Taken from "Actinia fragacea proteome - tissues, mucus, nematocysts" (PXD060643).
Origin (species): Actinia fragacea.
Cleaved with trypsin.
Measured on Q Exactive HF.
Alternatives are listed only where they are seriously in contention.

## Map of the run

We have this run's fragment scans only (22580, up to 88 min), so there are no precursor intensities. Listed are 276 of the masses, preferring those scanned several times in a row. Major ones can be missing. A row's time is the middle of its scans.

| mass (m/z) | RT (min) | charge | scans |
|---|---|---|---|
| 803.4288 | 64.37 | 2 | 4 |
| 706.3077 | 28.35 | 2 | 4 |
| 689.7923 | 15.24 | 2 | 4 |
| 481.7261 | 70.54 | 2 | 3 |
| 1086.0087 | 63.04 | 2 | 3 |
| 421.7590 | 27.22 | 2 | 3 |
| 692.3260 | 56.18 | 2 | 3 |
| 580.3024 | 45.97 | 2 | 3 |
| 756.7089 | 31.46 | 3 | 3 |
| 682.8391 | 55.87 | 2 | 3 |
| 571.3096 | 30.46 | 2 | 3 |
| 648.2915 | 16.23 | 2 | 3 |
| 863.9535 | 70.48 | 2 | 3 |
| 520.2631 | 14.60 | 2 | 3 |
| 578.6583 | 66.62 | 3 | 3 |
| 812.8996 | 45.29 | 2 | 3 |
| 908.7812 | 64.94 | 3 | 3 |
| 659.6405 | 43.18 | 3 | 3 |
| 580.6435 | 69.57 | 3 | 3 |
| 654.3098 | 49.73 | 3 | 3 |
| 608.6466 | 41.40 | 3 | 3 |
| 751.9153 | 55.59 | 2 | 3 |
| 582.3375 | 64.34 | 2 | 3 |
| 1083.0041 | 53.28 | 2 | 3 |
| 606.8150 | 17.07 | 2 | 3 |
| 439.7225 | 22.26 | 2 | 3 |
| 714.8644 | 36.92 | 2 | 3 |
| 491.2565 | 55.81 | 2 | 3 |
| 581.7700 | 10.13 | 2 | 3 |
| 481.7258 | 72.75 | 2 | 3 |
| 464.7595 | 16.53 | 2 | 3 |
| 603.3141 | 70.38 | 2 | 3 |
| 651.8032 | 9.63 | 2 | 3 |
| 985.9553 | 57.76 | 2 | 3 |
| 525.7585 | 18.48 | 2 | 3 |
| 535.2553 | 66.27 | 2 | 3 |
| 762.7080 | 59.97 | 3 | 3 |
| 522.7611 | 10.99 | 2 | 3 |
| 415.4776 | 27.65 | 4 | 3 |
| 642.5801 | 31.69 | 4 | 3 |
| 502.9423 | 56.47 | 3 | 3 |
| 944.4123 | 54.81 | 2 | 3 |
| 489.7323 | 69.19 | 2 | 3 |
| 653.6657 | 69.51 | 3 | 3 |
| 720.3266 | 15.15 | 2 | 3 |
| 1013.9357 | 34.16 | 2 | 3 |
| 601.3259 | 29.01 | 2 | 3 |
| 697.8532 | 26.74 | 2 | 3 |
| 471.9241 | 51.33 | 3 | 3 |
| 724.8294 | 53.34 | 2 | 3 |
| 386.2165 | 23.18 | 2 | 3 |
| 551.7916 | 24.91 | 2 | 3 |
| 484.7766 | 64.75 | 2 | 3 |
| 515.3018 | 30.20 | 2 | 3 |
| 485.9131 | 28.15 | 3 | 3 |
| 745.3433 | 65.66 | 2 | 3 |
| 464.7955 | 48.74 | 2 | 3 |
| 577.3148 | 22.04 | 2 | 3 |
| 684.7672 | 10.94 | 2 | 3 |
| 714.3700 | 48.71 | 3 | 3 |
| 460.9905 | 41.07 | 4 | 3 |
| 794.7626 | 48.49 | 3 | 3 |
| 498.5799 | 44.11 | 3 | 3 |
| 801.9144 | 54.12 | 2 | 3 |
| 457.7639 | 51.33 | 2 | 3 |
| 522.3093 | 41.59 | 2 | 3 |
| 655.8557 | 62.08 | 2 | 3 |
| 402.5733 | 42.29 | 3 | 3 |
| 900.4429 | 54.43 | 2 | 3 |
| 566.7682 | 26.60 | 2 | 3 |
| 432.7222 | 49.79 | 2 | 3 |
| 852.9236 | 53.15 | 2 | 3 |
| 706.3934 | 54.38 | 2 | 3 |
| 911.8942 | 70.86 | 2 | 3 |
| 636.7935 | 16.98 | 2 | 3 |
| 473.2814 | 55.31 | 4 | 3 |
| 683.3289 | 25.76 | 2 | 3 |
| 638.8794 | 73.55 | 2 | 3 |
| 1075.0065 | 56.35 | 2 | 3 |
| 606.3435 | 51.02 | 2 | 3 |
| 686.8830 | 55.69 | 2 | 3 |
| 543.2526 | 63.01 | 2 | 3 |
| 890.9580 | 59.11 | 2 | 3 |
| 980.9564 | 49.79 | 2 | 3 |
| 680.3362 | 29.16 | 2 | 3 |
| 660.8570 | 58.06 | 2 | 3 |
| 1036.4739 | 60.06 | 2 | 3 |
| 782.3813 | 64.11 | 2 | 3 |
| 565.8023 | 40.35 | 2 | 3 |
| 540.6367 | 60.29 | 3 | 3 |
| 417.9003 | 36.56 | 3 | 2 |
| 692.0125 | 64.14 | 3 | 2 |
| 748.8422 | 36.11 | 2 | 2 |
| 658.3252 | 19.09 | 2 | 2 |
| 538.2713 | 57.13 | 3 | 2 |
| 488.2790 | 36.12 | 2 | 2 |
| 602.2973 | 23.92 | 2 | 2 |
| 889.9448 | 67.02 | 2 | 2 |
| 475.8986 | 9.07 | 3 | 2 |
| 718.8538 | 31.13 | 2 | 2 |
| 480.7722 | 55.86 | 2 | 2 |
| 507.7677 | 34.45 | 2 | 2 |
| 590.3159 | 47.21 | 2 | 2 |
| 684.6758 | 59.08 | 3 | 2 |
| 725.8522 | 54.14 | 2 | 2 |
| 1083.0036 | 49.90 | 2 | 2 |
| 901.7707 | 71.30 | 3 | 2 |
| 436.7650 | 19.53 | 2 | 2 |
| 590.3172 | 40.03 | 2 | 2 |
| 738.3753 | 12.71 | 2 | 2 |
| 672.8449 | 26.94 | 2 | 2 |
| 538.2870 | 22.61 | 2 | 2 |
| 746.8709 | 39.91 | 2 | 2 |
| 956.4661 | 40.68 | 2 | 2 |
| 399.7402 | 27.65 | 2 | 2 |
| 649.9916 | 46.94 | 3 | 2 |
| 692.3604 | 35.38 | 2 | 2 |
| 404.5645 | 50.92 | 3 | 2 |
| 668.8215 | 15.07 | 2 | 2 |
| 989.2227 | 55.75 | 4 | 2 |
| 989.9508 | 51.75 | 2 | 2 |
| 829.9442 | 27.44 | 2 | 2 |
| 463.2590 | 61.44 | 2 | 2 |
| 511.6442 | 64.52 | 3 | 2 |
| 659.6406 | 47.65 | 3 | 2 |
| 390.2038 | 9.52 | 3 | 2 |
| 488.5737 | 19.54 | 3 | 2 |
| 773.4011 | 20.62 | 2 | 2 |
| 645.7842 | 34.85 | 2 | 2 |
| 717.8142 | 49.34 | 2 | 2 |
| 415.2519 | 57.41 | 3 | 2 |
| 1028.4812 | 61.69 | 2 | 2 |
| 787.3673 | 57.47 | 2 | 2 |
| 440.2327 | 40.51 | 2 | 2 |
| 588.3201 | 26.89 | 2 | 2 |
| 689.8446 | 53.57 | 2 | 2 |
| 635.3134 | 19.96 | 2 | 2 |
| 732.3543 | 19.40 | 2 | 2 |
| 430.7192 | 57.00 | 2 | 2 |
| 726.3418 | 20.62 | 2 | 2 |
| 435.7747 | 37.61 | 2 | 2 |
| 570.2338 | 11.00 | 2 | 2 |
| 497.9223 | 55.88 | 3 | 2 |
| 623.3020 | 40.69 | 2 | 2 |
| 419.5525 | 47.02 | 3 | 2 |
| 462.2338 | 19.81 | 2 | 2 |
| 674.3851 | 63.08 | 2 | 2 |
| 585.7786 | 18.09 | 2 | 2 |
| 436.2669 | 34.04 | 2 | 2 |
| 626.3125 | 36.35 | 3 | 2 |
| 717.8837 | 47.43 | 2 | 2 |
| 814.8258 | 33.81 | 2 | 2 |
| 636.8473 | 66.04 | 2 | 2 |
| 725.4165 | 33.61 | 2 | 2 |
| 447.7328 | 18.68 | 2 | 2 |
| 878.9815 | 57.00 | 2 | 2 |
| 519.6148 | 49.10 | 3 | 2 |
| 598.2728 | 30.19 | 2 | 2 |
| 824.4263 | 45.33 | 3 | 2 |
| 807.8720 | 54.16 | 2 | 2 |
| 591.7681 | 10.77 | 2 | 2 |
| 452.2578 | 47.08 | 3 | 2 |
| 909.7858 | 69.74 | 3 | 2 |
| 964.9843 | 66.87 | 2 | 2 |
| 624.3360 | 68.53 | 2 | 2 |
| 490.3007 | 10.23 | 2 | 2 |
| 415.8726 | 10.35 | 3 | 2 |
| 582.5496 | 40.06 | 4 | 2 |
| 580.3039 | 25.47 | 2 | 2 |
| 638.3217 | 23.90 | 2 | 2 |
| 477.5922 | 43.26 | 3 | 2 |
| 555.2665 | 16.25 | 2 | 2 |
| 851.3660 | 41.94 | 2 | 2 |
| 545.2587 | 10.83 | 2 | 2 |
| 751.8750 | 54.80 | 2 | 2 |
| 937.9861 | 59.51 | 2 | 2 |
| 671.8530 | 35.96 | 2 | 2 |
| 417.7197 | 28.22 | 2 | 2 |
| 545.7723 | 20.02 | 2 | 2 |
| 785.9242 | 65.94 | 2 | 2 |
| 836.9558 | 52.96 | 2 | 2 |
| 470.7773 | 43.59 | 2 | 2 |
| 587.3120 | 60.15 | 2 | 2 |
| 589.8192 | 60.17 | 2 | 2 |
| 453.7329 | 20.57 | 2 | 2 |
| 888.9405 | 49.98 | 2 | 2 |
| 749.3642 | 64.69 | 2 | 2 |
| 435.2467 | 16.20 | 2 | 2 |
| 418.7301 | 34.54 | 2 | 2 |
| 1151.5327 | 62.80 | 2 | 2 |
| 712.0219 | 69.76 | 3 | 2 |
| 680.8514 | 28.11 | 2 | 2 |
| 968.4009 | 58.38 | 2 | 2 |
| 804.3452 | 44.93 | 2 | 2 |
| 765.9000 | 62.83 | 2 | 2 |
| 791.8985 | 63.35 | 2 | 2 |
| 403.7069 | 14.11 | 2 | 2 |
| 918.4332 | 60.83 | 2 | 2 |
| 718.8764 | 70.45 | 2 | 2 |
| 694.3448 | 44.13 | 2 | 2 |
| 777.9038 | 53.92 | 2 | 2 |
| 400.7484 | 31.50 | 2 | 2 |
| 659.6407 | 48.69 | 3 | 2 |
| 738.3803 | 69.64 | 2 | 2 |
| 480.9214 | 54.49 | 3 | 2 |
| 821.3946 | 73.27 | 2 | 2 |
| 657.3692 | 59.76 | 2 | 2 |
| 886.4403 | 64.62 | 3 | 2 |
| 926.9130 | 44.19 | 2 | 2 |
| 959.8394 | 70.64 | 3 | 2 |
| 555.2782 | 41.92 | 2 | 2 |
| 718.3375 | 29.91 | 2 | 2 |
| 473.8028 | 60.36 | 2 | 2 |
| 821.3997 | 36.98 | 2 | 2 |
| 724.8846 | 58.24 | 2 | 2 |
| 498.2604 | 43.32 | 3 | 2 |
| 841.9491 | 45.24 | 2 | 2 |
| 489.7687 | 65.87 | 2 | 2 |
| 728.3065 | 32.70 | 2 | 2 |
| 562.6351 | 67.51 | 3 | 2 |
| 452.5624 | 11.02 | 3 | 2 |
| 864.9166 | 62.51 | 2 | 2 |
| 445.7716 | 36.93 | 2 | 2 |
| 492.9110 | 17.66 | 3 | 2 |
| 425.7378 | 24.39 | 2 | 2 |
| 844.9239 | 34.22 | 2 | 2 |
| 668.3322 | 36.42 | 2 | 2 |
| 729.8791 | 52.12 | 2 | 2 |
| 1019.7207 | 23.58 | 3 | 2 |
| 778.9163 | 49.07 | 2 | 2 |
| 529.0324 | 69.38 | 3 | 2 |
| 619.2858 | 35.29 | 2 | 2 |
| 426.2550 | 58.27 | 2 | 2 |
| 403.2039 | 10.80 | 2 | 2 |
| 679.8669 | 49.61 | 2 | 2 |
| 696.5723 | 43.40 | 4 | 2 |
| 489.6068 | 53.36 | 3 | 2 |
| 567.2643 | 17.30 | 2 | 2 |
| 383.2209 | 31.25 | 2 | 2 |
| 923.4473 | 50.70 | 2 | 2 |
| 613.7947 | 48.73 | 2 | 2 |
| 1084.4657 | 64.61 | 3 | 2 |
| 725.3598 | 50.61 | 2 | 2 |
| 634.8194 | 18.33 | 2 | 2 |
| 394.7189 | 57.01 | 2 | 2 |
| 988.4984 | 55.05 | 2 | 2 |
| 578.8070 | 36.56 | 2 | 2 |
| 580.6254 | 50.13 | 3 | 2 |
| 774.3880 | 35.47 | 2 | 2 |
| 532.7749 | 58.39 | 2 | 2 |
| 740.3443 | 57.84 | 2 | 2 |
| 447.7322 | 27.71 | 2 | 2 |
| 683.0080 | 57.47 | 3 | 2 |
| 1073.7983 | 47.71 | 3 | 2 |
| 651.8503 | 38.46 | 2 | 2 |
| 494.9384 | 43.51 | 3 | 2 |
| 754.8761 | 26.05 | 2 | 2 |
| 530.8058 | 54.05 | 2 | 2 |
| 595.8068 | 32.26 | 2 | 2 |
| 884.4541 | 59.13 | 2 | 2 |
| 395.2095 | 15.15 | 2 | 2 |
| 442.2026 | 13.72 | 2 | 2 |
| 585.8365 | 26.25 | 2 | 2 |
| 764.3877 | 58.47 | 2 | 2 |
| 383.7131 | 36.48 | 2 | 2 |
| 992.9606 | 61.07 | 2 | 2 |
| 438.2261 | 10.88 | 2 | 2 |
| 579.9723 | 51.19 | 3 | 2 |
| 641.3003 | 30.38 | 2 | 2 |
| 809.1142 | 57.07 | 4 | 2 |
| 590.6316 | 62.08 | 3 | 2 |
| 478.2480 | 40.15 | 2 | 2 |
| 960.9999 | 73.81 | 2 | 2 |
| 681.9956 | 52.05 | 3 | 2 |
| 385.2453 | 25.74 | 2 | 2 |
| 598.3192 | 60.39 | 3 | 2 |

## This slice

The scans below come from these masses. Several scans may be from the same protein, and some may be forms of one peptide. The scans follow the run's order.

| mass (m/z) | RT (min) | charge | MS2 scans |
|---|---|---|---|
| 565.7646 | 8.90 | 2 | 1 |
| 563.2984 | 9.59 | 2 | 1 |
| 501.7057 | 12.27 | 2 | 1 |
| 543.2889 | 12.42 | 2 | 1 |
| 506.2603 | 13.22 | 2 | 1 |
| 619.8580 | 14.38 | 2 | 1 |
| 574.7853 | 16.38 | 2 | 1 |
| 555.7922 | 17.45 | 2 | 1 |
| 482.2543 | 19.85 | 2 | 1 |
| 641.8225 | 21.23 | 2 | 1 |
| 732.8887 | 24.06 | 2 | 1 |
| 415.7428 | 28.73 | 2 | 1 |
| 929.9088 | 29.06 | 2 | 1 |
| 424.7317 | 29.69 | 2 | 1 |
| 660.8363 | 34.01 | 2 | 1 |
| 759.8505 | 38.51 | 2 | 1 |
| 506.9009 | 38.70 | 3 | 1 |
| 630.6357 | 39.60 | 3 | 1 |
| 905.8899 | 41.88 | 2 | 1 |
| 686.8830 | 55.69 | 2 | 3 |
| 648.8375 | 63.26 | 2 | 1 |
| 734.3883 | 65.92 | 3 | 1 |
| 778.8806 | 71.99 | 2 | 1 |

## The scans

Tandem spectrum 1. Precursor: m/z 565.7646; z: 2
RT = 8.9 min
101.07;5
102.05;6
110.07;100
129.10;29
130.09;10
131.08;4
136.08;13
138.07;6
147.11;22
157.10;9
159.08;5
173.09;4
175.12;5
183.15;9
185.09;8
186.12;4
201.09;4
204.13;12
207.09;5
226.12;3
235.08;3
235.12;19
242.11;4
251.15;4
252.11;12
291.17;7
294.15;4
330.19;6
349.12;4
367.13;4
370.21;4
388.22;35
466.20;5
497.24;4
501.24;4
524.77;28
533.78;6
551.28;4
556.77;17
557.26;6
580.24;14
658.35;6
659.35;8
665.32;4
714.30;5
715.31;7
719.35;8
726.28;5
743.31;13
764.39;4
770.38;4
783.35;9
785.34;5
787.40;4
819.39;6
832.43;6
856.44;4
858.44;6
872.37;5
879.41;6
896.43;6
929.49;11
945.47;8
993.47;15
Proposed peptide: HNDVNYPSGK
Estimated confidence: confident, 99%
Assigned peaks: 147.11 (y1) | 204.13 (y2) | 291.17 (y3) | 388.22 (y4) | 551.28 (y5) | 665.32 (y6) | 764.39 (y7) | 879.41 (y8) | 252.11 (b2) | 367.13 (b3) | 466.20 (b4) | 580.24 (b5) | 743.31 (b6) | 129.10 (y1-18) | 130.09 (y1-17) | 186.12 (y2-18) | 370.21 (y4-18) | 235.08 (b2-17) | 349.12 (b3-18) | 726.28 (b6-17) | 715.31 (a6) | 157.10 (internal-PS-28) | 185.09 (internal-PS) | 242.11 (internal-PSG) | 110.07 (immonium H) | 136.08 (immonium Y)

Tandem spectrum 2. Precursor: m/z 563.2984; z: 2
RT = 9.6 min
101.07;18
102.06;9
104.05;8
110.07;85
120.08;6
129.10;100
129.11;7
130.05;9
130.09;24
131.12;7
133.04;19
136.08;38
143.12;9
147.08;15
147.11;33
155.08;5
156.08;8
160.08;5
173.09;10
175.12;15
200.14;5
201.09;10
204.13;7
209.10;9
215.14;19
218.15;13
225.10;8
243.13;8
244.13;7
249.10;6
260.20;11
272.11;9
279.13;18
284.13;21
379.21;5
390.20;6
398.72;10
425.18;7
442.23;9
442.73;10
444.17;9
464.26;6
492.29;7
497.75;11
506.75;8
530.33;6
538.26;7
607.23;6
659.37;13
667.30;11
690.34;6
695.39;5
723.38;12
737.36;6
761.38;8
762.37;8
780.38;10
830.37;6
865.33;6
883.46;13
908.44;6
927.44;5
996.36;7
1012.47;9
Proposed peptide: LESHEALQAK
Estimated confidence: confident, 99%
Assigned peaks: 147.11 (y1) | 218.15 (y2) | 530.33 (y5) | 659.37 (y6) | 398.72 (y7^2) | 883.46 (y8) | 442.23 (y8^2) | 506.75 (y9^2) | 243.13 (b2) | 667.30 (b6) | 780.38 (b7) | 908.44 (b8) | 129.10 (y1-18) | 130.09 (y1-17) | 200.14 (y2-18) | 497.75 (y9-18^2) | 762.37 (b7-18) | 215.14 (a2) | 425.18 (internal-SHEA) | 101.07 (immonium Q) | 102.06 (immonium E) | 110.07 (immonium H)

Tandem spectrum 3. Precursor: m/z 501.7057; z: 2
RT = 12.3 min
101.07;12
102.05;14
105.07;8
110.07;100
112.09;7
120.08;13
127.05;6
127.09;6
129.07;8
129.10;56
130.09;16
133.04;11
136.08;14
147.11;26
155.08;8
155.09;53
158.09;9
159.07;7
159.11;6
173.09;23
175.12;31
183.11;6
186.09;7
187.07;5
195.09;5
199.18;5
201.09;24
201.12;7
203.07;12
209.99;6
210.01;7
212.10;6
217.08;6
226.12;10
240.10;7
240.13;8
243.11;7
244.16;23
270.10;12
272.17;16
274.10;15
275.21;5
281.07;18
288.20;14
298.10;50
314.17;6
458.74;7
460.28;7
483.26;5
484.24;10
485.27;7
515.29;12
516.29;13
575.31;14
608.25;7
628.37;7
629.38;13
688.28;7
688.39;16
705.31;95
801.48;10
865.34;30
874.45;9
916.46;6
Proposed peptide: HC(+57.02)PWSC(+57.02)R
Estimated confidence: fairly confident, 95%
Assigned peaks: 175.12 (y1) | 608.25 (y4) | 705.31 (y5) | 865.34 (y6) | 298.10 (b2) | 158.09 (y1-17) | 688.28 (y5-17) | 270.10 (a2) | 110.07 (immonium H) | 112.09 (immonium R-17) | 133.04 (immonium C(cam))

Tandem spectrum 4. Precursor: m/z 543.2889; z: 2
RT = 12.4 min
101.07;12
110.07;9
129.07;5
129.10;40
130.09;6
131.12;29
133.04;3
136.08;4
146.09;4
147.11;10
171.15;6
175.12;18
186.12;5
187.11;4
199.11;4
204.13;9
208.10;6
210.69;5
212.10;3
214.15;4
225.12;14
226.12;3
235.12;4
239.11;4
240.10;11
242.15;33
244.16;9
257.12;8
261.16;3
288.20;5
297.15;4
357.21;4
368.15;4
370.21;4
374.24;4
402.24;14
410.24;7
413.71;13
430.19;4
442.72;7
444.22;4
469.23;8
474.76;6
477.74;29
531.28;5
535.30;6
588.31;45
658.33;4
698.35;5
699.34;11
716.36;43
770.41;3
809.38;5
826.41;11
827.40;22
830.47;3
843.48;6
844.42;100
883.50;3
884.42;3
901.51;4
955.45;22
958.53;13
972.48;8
Proposed peptide: IQQQGENLR
Estimated confidence: confident, 99%
Assigned peaks: 175.12 (y1) | 288.20 (y2) | 402.24 (y3) | 531.28 (y4) | 588.31 (y5) | 716.36 (y6) | 844.42 (y7) | 972.48 (y8) | 242.15 (b2) | 370.21 (b3) | 698.35 (y6-18) | 699.34 (y6-17) | 826.41 (y7-18) | 827.40 (y7-17) | 413.71 (y7-18^2) | 955.45 (y8-17) | 477.74 (y8-18^2) | 225.12 (b2-17) | 214.15 (a2) | 257.12 (internal-QQ) | 101.07 (immonium Q)

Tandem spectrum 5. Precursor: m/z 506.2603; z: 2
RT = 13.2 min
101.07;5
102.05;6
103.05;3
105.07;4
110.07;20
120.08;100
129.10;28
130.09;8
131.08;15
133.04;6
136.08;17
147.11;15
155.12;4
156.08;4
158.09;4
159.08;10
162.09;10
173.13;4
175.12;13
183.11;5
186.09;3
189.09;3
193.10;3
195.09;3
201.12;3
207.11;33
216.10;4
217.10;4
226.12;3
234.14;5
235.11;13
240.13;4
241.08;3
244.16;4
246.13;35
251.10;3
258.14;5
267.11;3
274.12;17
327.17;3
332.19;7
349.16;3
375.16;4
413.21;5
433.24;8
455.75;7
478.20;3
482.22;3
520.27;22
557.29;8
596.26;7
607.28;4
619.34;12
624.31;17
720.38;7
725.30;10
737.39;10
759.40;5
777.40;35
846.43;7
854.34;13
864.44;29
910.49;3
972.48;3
Proposed peptide: FSGTVSTGQK
Estimated confidence: confident, 99%
Assigned peaks: 147.11 (y1) | 332.19 (y3) | 433.24 (y4) | 520.27 (y5) | 619.34 (y6) | 720.38 (y7) | 777.40 (y8) | 864.44 (y9) | 235.11 (b2) | 129.10 (y1-18) | 130.09 (y1-17) | 258.14 (y2-17) | 759.40 (y8-18) | 846.43 (y9-18) | 217.10 (b2-18) | 274.12 (b3-18) | 375.16 (b4-18) | 207.11 (a2) | 131.08 (internal-GT-28) | 158.09 (internal-GQ-28) | 159.08 (internal-GT) | 173.13 (internal-TV-28) | 183.11 (internal-TV-18) | 186.09 (internal-GQ) | 189.09 (internal-ST) | 201.12 (internal-TV) | 101.07 (immonium Q) | 120.08 (immonium F)

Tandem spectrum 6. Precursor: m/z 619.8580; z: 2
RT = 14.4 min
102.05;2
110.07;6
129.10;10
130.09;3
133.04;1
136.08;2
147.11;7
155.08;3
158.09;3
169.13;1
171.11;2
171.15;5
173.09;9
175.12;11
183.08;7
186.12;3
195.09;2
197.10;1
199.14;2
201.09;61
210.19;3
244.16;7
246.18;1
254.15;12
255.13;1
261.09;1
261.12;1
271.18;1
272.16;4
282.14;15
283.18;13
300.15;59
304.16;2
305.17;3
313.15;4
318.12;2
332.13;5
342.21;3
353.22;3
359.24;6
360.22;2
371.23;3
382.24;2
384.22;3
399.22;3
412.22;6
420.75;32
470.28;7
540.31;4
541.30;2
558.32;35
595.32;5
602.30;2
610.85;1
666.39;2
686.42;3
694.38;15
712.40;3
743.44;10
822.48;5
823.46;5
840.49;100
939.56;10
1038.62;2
Proposed peptide: GIEVPTVLPNTV
Estimated confidence: doubtful, 25%
Alternative assignments: KLSSHNRQLR, doubtful, 10%
Another sequence also explains some of the peaks.
Assigned peaks, assuming the first: 743.44 (y7) | 840.49 (y8) | 939.56 (y9) | 171.11 (b2) | 300.15 (b3) | 399.22 (b4) | 412.22 (y4-18) | 822.48 (y8-18) | 823.46 (y8-17) | 282.14 (b3-18) | 272.16 (a3) | 371.23 (a4) | 610.85 (parent-18^2) | 313.15 (internal-PNT) | 102.05 (immonium E)

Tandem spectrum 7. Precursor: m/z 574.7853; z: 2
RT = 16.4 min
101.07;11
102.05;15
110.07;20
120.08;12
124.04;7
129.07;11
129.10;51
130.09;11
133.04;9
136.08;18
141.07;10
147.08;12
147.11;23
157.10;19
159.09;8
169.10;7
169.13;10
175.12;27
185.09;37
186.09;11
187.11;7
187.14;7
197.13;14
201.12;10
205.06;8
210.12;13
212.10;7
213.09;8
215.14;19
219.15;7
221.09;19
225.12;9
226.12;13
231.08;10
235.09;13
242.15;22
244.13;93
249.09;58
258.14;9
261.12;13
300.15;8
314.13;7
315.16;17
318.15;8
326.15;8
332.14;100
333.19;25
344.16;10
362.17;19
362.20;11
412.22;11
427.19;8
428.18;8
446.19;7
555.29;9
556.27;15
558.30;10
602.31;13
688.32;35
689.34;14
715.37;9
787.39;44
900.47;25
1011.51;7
Proposed peptide: M(+15.99)TIVDPNNTK
Estimated confidence: confident, 99%
Assigned peaks: 147.11 (y1) | 362.20 (y3) | 688.32 (y6) | 787.39 (y7) | 900.47 (y8) | 249.09 (b2) | 362.17 (b3) | 129.10 (y1-18) | 130.09 (y1-17) | 555.29 (y5-18) | 556.27 (y5-17) | 185.09 (b2-64) | 231.08 (b2-18) | 344.16 (b3-18) | 221.09 (a2) | 326.15 (internal-PNN) | 427.19 (internal-PNNT)

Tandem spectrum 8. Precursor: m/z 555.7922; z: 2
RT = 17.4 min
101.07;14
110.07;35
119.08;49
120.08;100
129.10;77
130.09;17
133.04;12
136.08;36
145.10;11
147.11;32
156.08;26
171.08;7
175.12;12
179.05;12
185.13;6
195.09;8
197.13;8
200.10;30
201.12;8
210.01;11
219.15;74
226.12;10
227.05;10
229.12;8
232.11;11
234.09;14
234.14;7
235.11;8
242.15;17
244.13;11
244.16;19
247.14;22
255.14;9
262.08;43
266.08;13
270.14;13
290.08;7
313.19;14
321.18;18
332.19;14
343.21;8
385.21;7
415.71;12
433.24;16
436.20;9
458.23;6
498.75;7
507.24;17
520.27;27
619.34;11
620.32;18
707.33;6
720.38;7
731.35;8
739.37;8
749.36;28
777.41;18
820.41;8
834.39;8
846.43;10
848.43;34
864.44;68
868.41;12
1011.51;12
Compared with scan 5, this peptide measures about 99.06 Da heavier. The peaks in common include scan 5's y1, y3, y4, y5, y6, y7, y8 and y9.
Proposed peptide: VFSGTVSTGQK
Estimated confidence: confident, 99%
Assigned peaks: 147.11 (y1) | 332.19 (y3) | 433.24 (y4) | 520.27 (y5) | 619.34 (y6) | 720.38 (y7) | 777.41 (y8) | 864.44 (y9) | 1011.51 (y10) | 247.14 (b2) | 129.10 (y1-18) | 130.09 (y1-17) | 846.43 (y9-18) | 219.15 (a2) | 101.07 (immonium Q) | 120.08 (immonium F)

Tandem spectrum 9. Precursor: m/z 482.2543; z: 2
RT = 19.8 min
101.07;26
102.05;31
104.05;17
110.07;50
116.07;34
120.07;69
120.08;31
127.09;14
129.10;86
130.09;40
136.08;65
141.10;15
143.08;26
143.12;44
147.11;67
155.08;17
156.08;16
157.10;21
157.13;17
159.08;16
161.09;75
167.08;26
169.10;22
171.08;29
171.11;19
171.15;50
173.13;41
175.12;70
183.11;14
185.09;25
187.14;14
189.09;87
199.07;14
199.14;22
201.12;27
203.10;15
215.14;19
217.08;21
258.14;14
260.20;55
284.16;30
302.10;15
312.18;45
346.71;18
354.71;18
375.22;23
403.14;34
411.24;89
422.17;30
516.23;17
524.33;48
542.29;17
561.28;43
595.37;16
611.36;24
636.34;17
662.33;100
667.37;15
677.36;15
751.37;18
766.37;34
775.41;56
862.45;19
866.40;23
Proposed peptide: TSLTGEDIK
Estimated confidence: confident, 99%
Assigned peaks: 147.11 (y1) | 260.20 (y2) | 375.22 (y3) | 561.28 (y5) | 662.33 (y6) | 775.41 (y7) | 862.45 (y8) | 189.09 (b2) | 129.10 (y1-18) | 130.09 (y1-17) | 171.08 (b2-18) | 284.16 (b3-18) | 161.09 (a2) | 302.10 (internal-GED) | 403.14 (internal-TGED) | 102.05 (immonium E)

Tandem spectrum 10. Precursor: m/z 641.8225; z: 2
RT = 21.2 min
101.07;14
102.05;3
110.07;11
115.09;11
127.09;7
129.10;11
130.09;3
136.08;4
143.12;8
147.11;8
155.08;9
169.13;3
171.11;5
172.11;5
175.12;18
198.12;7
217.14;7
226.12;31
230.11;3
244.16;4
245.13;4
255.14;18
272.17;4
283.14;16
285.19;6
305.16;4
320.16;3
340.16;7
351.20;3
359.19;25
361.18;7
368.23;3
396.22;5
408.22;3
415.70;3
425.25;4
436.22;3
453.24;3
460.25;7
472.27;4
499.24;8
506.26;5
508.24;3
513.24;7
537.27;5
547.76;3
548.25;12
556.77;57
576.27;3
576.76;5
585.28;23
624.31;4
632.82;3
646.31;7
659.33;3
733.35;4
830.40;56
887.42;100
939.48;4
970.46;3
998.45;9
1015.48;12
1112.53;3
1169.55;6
Proposed peptide: IGPQGPSGEVGER
Estimated confidence: confident, 99%
Assigned peaks: 175.12 (y1) | 361.18 (y3) | 460.25 (y4) | 646.31 (y6) | 733.35 (y7) | 830.40 (y8) | 415.70 (y8^2) | 887.42 (y9) | 1015.48 (y10) | 508.24 (y10^2) | 1112.53 (y11) | 556.77 (y11^2) | 1169.55 (y12) | 585.28 (y12^2) | 171.11 (b2) | 396.22 (b4) | 453.24 (b5) | 998.45 (y10-17) | 499.24 (y10-18^2) | 547.76 (y11-18^2) | 548.25 (y11-17^2) | 576.27 (y12-18^2) | 576.76 (y12-17^2) | 436.22 (b5-17) | 143.12 (a2) | 368.23 (a4) | 425.25 (a5) | 127.09 (internal-GP-28) | 155.08 (internal-GP) | 198.12 (internal-PQ-28) | 226.12 (internal-PQ) | 283.14 (internal-GPQ) | 340.16 (internal-GPQG) | 101.07 (immonium Q) | 102.05 (immonium E)

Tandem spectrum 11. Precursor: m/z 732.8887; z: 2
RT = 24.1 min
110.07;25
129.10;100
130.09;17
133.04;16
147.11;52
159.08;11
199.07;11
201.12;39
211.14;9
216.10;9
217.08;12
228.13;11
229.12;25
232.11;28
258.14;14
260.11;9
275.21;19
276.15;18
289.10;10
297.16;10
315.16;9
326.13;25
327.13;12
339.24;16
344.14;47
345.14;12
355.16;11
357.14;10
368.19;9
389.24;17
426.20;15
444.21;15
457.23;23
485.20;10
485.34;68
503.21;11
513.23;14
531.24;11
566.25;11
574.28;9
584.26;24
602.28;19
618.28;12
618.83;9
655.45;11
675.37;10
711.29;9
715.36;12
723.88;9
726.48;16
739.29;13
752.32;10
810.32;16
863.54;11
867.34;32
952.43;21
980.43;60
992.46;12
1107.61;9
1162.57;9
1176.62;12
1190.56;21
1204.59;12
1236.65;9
Proposed peptide: DLEEDHAGIPLKK
Estimated confidence: confident, 99%
Assigned peaks: 147.11 (y1) | 275.21 (y2) | 485.34 (y4) | 655.45 (y6) | 726.48 (y7) | 863.54 (y8) | 1107.61 (y10) | 1236.65 (y11) | 618.83 (y11^2) | 675.37 (y12^2) | 229.12 (b2) | 739.29 (b6) | 810.32 (b7) | 867.34 (b8) | 980.43 (b9) | 1190.56 (b11) | 129.10 (y1-18) | 130.09 (y1-17) | 201.12 (a2) | 711.29 (a6) | 952.43 (a9) | 1162.57 (a11) | 723.88 (parent-18^2) | 339.24 (internal-PLK) | 110.07 (immonium H)

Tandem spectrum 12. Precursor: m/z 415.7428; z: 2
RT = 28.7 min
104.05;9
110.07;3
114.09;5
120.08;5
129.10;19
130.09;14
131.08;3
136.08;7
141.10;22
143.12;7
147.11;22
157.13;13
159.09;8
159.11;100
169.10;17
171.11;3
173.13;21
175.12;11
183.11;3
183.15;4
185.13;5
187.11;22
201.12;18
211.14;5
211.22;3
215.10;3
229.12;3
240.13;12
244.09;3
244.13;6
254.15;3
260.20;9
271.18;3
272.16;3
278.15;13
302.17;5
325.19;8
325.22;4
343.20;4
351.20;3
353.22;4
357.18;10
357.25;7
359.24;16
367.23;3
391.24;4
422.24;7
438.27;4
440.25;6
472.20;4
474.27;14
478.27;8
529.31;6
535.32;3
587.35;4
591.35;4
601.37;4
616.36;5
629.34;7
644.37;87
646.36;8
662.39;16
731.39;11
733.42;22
Proposed peptide: PAAISIMK
Estimated confidence: confident, 99%
Assigned peaks: 147.11 (y1) | 278.15 (y2) | 391.24 (y3) | 478.27 (y4) | 591.35 (y5) | 662.39 (y6) | 733.42 (y7) | 169.10 (b2) | 240.13 (b3) | 353.22 (b4) | 440.25 (b5) | 129.10 (y1-18) | 130.09 (y1-17) | 422.24 (b5-18) | 535.32 (b6-18) | 141.10 (a2) | 325.22 (a4) | 254.15 (internal-AIS-18) | 272.16 (internal-AIS) | 343.20 (internal-AAIS) | 104.05 (immonium M)

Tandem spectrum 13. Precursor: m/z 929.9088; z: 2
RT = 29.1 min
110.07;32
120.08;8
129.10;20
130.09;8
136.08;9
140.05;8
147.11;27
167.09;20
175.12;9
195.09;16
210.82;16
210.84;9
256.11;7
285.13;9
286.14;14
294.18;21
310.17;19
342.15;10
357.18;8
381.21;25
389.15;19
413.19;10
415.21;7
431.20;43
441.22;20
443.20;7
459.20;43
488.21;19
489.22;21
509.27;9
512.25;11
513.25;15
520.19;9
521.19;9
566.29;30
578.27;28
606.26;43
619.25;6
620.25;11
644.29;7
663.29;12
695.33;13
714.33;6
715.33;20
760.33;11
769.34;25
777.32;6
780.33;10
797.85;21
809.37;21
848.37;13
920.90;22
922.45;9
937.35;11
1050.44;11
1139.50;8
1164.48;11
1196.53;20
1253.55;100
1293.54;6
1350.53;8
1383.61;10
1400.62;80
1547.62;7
Proposed peptide: YTGHFGGGC(+57.02)INEGQSFK
Estimated confidence: confident, 99%
Assigned peaks: 147.11 (y1) | 294.18 (y2) | 381.21 (y3) | 509.27 (y4) | 566.29 (y5) | 695.33 (y6) | 809.37 (y7) | 922.45 (y8) | 1139.50 (y10) | 1196.53 (y11) | 1253.55 (y12) | 1400.62 (y13) | 769.34 (y14^2) | 797.85 (y15^2) | 848.37 (y16^2) | 459.20 (b4) | 606.26 (b5) | 663.29 (b6) | 777.32 (b8) | 937.35 (b9) | 1050.44 (b10) | 1164.48 (b11) | 1293.54 (b12) | 1350.53 (b13) | 129.10 (y1-18) | 130.09 (y1-17) | 1383.61 (y13-17) | 760.33 (y14-18^2) | 1547.62 (b15-18) | 431.20 (a4) | 578.27 (a5) | 920.90 (parent-18^2) | 167.09 (internal-GH-28) | 195.09 (internal-GH) | 285.13 (internal-HF) | 342.15 (internal-GHF) | 357.18 (internal-INE) | 443.20 (internal-TGHF) | 110.07 (immonium H) | 120.08 (immonium F) | 136.08 (immonium Y)

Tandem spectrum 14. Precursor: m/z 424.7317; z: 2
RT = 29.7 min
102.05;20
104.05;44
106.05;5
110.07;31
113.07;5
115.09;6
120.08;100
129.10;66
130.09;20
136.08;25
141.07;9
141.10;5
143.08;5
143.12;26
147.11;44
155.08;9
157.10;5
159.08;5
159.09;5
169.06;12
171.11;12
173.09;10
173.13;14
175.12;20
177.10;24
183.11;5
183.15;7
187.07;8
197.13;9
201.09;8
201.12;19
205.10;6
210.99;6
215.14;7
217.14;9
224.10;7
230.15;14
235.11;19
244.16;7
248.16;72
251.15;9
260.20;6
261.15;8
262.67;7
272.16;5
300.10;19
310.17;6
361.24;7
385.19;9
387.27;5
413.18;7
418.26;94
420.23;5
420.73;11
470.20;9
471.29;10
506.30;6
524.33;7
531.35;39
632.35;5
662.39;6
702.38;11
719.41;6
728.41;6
Proposed peptide: EGMLGITK
Estimated confidence: confident, 99%
Assigned peaks: 147.11 (y1) | 248.16 (y2) | 361.24 (y3) | 418.26 (y4) | 531.35 (y5) | 662.39 (y6) | 719.41 (y7) | 187.07 (b2) | 129.10 (y1-18) | 130.09 (y1-17) | 230.15 (y2-18) | 201.12 (y4-17^2) | 702.38 (y7-17) | 169.06 (b2-18) | 300.10 (b3-18) | 413.18 (b4-18) | 470.20 (b5-18) | 102.05 (a1) | 159.08 (a2) | 143.12 (internal-LG-28) | 171.11 (internal-LG) | 197.13 (internal-IT-18) | 215.14 (internal-IT) | 272.16 (internal-GIT) | 104.05 (immonium M)

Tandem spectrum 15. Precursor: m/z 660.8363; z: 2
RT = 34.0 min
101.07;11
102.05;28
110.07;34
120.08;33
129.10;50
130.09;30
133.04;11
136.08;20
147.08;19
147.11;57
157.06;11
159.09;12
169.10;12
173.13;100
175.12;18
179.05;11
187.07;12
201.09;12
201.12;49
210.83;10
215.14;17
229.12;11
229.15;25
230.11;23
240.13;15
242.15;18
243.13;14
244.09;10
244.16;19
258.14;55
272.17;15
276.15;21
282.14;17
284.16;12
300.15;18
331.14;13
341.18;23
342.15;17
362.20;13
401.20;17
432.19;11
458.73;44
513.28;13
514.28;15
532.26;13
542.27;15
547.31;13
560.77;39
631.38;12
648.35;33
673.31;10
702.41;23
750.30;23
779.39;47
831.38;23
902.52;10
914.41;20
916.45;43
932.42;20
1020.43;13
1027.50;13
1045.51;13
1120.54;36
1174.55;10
Proposed peptide: SIGFHMTGTLEK
Estimated confidence: confident, 99%
Assigned peaks: 147.11 (y1) | 276.15 (y2) | 547.31 (y5) | 648.35 (y6) | 779.39 (y7) | 916.45 (y8) | 458.73 (y8^2) | 532.26 (y9^2) | 1120.54 (y10) | 560.77 (y10^2) | 201.12 (b2) | 258.14 (b3) | 542.27 (b5) | 673.31 (b6) | 831.38 (b8) | 932.42 (b9) | 1045.51 (b10) | 1174.55 (b11) | 129.10 (y1-18) | 130.09 (y1-17) | 240.13 (b3-18) | 914.41 (b9-18) | 1027.50 (b10-18) | 173.13 (a2) | 514.28 (a5) | 215.14 (internal-TL) | 243.13 (internal-LE) | 342.15 (internal-GFH) | 401.20 (internal-GTLE) | 102.05 (immonium E) | 110.07 (immonium H) | 120.08 (immonium F)

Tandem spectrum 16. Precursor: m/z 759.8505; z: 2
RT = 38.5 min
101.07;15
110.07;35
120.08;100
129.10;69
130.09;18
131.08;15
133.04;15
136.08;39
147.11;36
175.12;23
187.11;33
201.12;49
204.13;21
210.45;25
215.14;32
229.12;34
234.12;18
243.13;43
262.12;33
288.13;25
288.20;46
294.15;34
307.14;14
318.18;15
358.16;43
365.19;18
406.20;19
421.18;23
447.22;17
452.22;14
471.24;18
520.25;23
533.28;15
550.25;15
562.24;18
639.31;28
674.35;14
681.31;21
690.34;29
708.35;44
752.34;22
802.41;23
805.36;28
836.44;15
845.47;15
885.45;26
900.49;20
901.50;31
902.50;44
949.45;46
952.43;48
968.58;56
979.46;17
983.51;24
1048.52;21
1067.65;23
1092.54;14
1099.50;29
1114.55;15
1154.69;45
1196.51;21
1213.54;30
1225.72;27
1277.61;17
Proposed peptide: ASFNFFDKDENGK
Estimated confidence: confident, 99%
Assigned peaks: 147.11 (y1) | 204.13 (y2) | 318.18 (y3) | 447.22 (y4) | 562.24 (y5) | 690.34 (y6) | 805.36 (y7) | 952.43 (y8) | 1099.50 (y9) | 550.25 (y9^2) | 1213.54 (y10) | 129.10 (y1-18) | 130.09 (y1-17) | 187.11 (y2-17) | 1196.51 (y10-17) | 288.13 (b3-18) | 131.08 (a2) | 120.08 (immonium F)

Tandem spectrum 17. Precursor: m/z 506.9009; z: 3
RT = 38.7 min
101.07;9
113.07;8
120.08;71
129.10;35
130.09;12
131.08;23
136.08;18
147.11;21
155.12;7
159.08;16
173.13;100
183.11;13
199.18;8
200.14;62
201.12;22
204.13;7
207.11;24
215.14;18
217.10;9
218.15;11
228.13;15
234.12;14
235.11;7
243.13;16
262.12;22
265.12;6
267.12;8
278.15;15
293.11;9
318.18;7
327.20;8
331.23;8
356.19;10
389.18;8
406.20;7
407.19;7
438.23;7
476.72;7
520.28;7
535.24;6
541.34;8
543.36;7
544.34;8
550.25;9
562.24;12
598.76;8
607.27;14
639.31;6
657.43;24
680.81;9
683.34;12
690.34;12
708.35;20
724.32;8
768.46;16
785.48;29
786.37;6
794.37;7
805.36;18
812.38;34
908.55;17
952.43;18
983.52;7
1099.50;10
Same neutral mass as scan 16, at another charge and at about the same time. Shared peaks include scan 16's y2, y3, y5, y6, y7, y8, y9 and y9^2.
Proposed peptide: ASFNFFDKDENGK
Estimated confidence: confident, 99%
Assigned peaks: 147.11 (y1) | 204.13 (y2) | 318.18 (y3) | 562.24 (y5) | 690.34 (y6) | 805.36 (y7) | 952.43 (y8) | 476.72 (y8^2) | 1099.50 (y9) | 550.25 (y9^2) | 607.27 (y10^2) | 680.81 (y11^2) | 724.32 (y12^2) | 159.08 (b2) | 129.10 (y1-18) | 130.09 (y1-17) | 598.76 (y10-17^2) | 131.08 (a2) | 278.15 (a3) | 120.08 (immonium F)

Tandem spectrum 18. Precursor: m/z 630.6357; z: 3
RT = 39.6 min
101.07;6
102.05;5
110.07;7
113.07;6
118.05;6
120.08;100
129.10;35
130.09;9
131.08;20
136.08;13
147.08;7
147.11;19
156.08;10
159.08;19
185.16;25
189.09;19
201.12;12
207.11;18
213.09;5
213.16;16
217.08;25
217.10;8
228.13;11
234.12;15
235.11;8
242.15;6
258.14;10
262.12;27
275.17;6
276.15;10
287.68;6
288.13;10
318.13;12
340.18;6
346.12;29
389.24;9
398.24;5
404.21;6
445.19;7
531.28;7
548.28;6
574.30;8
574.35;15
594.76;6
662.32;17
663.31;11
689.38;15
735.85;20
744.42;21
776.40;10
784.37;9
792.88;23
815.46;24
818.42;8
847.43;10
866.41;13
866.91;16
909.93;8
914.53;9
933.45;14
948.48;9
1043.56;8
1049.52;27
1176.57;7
Against scan 16, this peptide measures about 371.20 Da heavier. Recurring here: scan 16's y1. Shifted by that mass, divided by the ion's charge: scan 16's y3 to 689.38 (y6 here), y4 to 818.42 (y7 here), y5 to 933.45 (y8 here), y7 to 1176.57 (y10 here), y9^2 to 735.85 (y12^2 here).
Proposed peptide: ASFNFFDKDEN(+0.98)GKLEK
Estimated confidence: confident, 99%
Assigned peaks: 147.11 (y1) | 276.15 (y2) | 389.24 (y3) | 574.35 (y5) | 287.68 (y5^2) | 689.38 (y6) | 818.42 (y7) | 933.45 (y8) | 531.28 (y9^2) | 1176.57 (y10) | 662.32 (y11^2) | 735.85 (y12^2) | 792.88 (y13^2) | 866.41 (y14^2) | 909.93 (y15^2) | 159.08 (b2) | 129.10 (y1-18) | 130.09 (y1-17) | 258.14 (y2-18) | 784.37 (y13-17^2) | 288.13 (b3-18) | 131.08 (a2) | 207.11 (internal-SF-28) | 217.10 (internal-SF-18) | 234.12 (internal-FN-28) | 235.11 (internal-SF) | 262.12 (internal-FN) | 102.05 (immonium E) | 120.08 (immonium F) | 866.91 (y14^2 M+1)

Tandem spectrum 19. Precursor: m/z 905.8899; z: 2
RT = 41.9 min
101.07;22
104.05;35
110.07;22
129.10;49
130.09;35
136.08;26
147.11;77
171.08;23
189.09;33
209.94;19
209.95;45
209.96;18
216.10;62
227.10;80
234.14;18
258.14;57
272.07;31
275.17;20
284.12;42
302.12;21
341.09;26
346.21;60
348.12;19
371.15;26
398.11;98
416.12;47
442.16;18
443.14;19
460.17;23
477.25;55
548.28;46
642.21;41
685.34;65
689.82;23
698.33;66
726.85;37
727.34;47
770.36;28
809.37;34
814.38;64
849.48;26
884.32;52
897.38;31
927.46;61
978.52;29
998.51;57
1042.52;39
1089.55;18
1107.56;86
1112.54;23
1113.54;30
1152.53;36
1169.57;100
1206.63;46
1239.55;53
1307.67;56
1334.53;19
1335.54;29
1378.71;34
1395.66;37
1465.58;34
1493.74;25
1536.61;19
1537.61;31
Proposed peptide: C(+57.02)Q(-17.03)SGPEGNALEHAMAQK
Estimated confidence: fairly confident, 90%
Assigned peaks: 147.11 (y1) | 275.17 (y2) | 346.21 (y3) | 477.25 (y4) | 548.28 (y5) | 685.34 (y6) | 814.38 (y7) | 927.46 (y8) | 998.51 (y9) | 1112.54 (y10) | 1169.57 (y11) | 1395.66 (y13) | 698.33 (y13^2) | 726.85 (y14^2) | 770.36 (y15^2) | 272.07 (b2) | 416.12 (b4) | 642.21 (b6) | 884.32 (b9) | 1334.53 (b13) | 1465.58 (b14) | 1536.61 (b15) | 129.10 (y1-18) | 130.09 (y1-17) | 258.14 (y2-17) | 1152.53 (y11-17) | 689.82 (y13-17^2) | 341.09 (b3-18) | 398.11 (b4-18) | 897.38 (parent-17^2) | 227.10 (internal-PE) | 284.12 (internal-GPE) | 371.15 (internal-SGPE) | 101.07 (immonium Q) | 104.05 (immonium M) | 110.07 (immonium H) | 727.34 (y14^2 M+1) | 1113.54 (y10 M+1) | 1335.54 (b13 M+1) | 1537.61 (b15 M+1)

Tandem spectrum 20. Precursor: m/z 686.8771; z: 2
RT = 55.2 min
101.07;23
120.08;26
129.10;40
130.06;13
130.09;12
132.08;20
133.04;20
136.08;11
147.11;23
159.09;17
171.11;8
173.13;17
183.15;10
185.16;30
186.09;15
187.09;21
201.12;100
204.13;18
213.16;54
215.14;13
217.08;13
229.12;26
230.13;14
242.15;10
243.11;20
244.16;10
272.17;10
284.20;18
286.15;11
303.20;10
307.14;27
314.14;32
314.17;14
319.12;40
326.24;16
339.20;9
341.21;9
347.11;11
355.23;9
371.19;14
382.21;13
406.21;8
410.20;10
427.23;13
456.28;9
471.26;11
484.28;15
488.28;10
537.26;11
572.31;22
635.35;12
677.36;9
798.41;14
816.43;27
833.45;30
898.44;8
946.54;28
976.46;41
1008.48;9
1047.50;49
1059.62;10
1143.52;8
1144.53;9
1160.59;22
Proposed peptide: VLLAC(+57.02)MLTAQPR
Estimated confidence: confident, 99%
Assigned peaks: 272.17 (y2) | 471.26 (y4) | 572.31 (y5) | 816.43 (y7) | 976.46 (y8) | 1047.50 (y9) | 1160.59 (y10) | 213.16 (b2) | 326.24 (b3) | 185.16 (a2) | 101.07 (immonium Q) | 133.04 (immonium C(cam))

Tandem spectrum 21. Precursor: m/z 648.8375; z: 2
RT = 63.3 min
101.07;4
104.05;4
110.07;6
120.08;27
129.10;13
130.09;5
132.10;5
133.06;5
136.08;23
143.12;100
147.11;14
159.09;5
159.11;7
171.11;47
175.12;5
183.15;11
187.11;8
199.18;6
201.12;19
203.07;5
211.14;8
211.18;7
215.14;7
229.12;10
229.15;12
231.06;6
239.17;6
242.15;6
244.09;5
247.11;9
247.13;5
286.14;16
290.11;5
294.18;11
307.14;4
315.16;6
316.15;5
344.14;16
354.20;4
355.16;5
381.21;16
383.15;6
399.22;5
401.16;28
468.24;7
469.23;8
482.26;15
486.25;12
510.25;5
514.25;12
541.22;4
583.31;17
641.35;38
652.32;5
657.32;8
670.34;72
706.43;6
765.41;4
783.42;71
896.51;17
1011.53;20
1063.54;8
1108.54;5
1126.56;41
Proposed peptide: GLDDLLSTTSFK
Estimated confidence: confident, 99%
Assigned peaks: 147.11 (y1) | 294.18 (y2) | 381.21 (y3) | 482.26 (y4) | 583.31 (y5) | 670.34 (y6) | 783.42 (y7) | 896.51 (y8) | 1011.53 (y9) | 1126.56 (y10) | 171.11 (b2) | 286.14 (b3) | 401.16 (b4) | 514.25 (b5) | 129.10 (y1-18) | 130.09 (y1-17) | 652.32 (y6-18) | 765.41 (y7-18) | 1108.54 (y10-18) | 383.15 (b4-18) | 143.12 (a2) | 486.25 (a5) | 201.12 (internal-LS) | 203.07 (internal-DD-28) | 229.12 (internal-LD) | 231.06 (internal-DD) | 344.14 (internal-LDD) | 120.08 (immonium F)

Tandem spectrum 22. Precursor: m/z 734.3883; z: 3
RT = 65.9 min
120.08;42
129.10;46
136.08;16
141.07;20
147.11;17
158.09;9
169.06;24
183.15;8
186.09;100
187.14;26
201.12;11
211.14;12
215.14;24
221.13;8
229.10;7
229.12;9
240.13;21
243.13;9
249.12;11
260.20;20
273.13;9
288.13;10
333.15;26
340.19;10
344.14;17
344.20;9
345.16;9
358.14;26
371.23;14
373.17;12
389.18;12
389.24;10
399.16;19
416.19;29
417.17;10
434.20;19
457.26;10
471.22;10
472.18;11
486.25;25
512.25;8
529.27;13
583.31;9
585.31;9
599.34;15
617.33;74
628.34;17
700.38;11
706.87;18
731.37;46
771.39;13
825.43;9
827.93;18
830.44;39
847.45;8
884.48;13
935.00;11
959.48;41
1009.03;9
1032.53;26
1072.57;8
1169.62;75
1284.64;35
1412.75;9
Proposed peptide: ANFTILEKDPLEVNPMEIK
Estimated confidence: confident, 99%
Assigned peaks: 147.11 (y1) | 260.20 (y2) | 389.24 (y3) | 617.33 (y5) | 731.37 (y6) | 830.44 (y7) | 959.48 (y8) | 1072.57 (y9) | 1169.62 (y10) | 585.31 (y10^2) | 1284.64 (y11) | 1412.75 (y12) | 706.87 (y12^2) | 771.39 (y13^2) | 827.93 (y14^2) | 884.48 (y15^2) | 935.00 (y16^2) | 186.09 (b2) | 333.15 (b3) | 434.20 (b4) | 1032.53 (b9) | 129.10 (y1-18) | 371.23 (y3-18) | 169.06 (b2-17) | 416.19 (b4-18) | 417.17 (b4-17) | 529.27 (b5-18) | 158.09 (a2) | 183.15 (internal-PL-28) | 187.14 (internal-TI-28) | 201.12 (internal-EV-28) | 211.14 (internal-PL) | 215.14 (internal-TI) | 221.13 (internal-FT-28) | 229.10 (internal-PM) | 229.12 (internal-EV) | 243.13 (internal-LE) | 249.12 (internal-FT) | 340.19 (internal-PLE) | 358.14 (internal-PME) | 373.17 (internal-EKD) | 457.26 (internal-TILE) | 471.22 (internal-PMEI) | 472.18 (internal-NPME) | 486.25 (internal-LEKD) | 120.08 (immonium F)

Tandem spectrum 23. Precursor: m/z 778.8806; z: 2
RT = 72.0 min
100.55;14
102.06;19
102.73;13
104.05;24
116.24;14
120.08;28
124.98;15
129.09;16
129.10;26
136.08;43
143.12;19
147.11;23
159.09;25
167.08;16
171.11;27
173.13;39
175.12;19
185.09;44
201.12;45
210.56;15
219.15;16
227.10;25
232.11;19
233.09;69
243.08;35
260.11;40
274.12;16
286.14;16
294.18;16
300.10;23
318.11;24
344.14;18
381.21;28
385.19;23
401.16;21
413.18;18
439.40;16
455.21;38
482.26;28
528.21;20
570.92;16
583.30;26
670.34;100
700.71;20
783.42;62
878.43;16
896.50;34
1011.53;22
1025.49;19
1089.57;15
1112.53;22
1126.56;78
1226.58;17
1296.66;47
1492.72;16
Compared with scan 21, this peptide measures about 260.09 Da heavier. Recurring here: that scan's y3, y4, y5, y6, y7, y8, y9 and y10.
Proposed peptide: EMGLDDLLSTTSFK
Estimated confidence: confident, 99%
Assigned peaks: 147.11 (y1) | 294.18 (y2) | 381.21 (y3) | 482.26 (y4) | 583.30 (y5) | 670.34 (y6) | 783.42 (y7) | 896.50 (y8) | 1011.53 (y9) | 1126.56 (y10) | 1296.66 (y12) | 318.11 (b3) | 129.10 (y1-18) | 243.08 (b2-18) | 300.10 (b3-18) | 413.18 (b4-18) | 528.21 (b5-18) | 102.06 (a1) | 233.09 (a2) | 143.12 (internal-GL-28) | 171.11 (internal-GL) | 173.13 (internal-LS-28) | 201.12 (internal-LS) | 286.14 (internal-GLD) | 344.14 (internal-LDD) | 104.05 (immonium M) | 120.08 (immonium F)

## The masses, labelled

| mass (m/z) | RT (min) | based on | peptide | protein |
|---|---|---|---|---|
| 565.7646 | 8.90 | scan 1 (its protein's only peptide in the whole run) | HNDVNYPSGK | von Willebrand factor-like (A0A6P8IFE2) (rests on one peptide) |
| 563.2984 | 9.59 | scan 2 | LESHEALQAK | Polyadenylate-binding protein (A0A6P8H2S9) |
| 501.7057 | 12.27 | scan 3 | HC(+57.02)PWSC(+57.02)R | Uncharacterized protein LOC116291117 (A0A6P8HCD2) |
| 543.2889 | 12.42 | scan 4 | IQQQGENLR | Alpha-actinin-1-like (A0A6P8HXB0) |
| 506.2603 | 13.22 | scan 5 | FSGTVSTGQK | Translation elongation factor 2-like (A0A6P8HY58) |
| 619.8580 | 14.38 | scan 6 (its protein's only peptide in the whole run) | GIEVPTVLPNTV (only a guess) | Intersectin-1-like isoform X1 (A0A6P8HF09), if the peptide is right (rests on one peptide) |
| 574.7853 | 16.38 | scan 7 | M(+15.99)TIVDPNNTK | Alpha-actinin-1-like (A0A6P8HXB0) |
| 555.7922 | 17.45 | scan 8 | VFSGTVSTGQK | Translation elongation factor 2-like (A0A6P8HY58) |
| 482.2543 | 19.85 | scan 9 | TSLTGEDIK | Alpha-actinin-1-like (A0A6P8HXB0) |
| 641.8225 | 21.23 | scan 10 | IGPQGPSGEVGER | Collagen alpha-1(I) chain-like (A0A6P8HUN6) |
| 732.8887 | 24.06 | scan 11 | DLEEDHAGIPLKK | Translation elongation factor 2-like (A0A6P8HY58) |
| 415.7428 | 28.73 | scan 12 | PAAISIMK | protein-ribulosamine 3-kinase (A0A6P8H884) |
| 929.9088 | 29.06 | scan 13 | YTGHFGGGC(+57.02)INEGQSFK | protein-ribulosamine 3-kinase (A0A6P8H884) |
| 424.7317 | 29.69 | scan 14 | EGMLGITK | Uncharacterized protein LOC116301762 (A0A6P8IJX0) |
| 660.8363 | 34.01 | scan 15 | SIGFHMTGTLEK | Alpha-actinin-1-like (A0A6P8HXB0) |
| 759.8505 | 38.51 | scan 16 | ASFNFFDKDENGK | Alpha-actinin-1-like (A0A6P8HXB0) |
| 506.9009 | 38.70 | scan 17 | ASFNFFDKDENGK | Alpha-actinin-1-like (A0A6P8HXB0) |
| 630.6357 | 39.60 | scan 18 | ASFNFFDKDEN(+0.98)GKLEK | Alpha-actinin-1-like (A0A6P8HXB0) |
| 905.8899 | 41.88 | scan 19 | C(+57.02)Q(-17.03)SGPEGNALEHAMAQK | Gamma-interferon-inducible lysosomal thiol reductase-like (A0A6P8IA42) |
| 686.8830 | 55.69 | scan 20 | VLLAC(+57.02)MLTAQPR | Translation elongation factor 2-like (A0A6P8HY58) |
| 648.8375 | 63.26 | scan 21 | GLDDLLSTTSFK | Uncharacterized protein LOC116301762 (A0A6P8IJX0) |
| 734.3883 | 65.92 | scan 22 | ANFTILEKDPLEVNPMEIK | Uncharacterized protein LOC116301762 (A0A6P8IJX0) |
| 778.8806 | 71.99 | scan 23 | EMGLDDLLSTTSFK | Uncharacterized protein LOC116301762 (A0A6P8IJX0) |

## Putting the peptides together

- Scans 4, 7, 9, 15, 16, 17 and 18: 6 peptides of Alpha-actinin-1-like (LOC116297027, A0A6P8HXB0, Actinia tenebrosa). These scans cover residues 581-589, 634-654, 741-756 and 784-793 of its 880 residues.
- Scans 5, 8, 11 and 20: 4 peptides of Translation elongation factor 2-like (LOC116294198, A0A6P8HY58, Actinia tenebrosa). These scans cover residues 399-409, 543-555 and 711-722 of its 841 residues.
- Scans 12 and 13: 2 peptides of protein-ribulosamine 3-kinase (LOC116288769, A0A6P8H884, Actinia tenebrosa). These scans cover residues 25-41 and 296-303 of its 308 residues.
- Scans 14, 21, 22 and 23: 4 peptides of Uncharacterized protein LOC116301762 (LOC116301762, A0A6P8IJX0, Actinia tenebrosa). These scans cover residues 193-206, 493-500 and 521-539 of its 557 residues.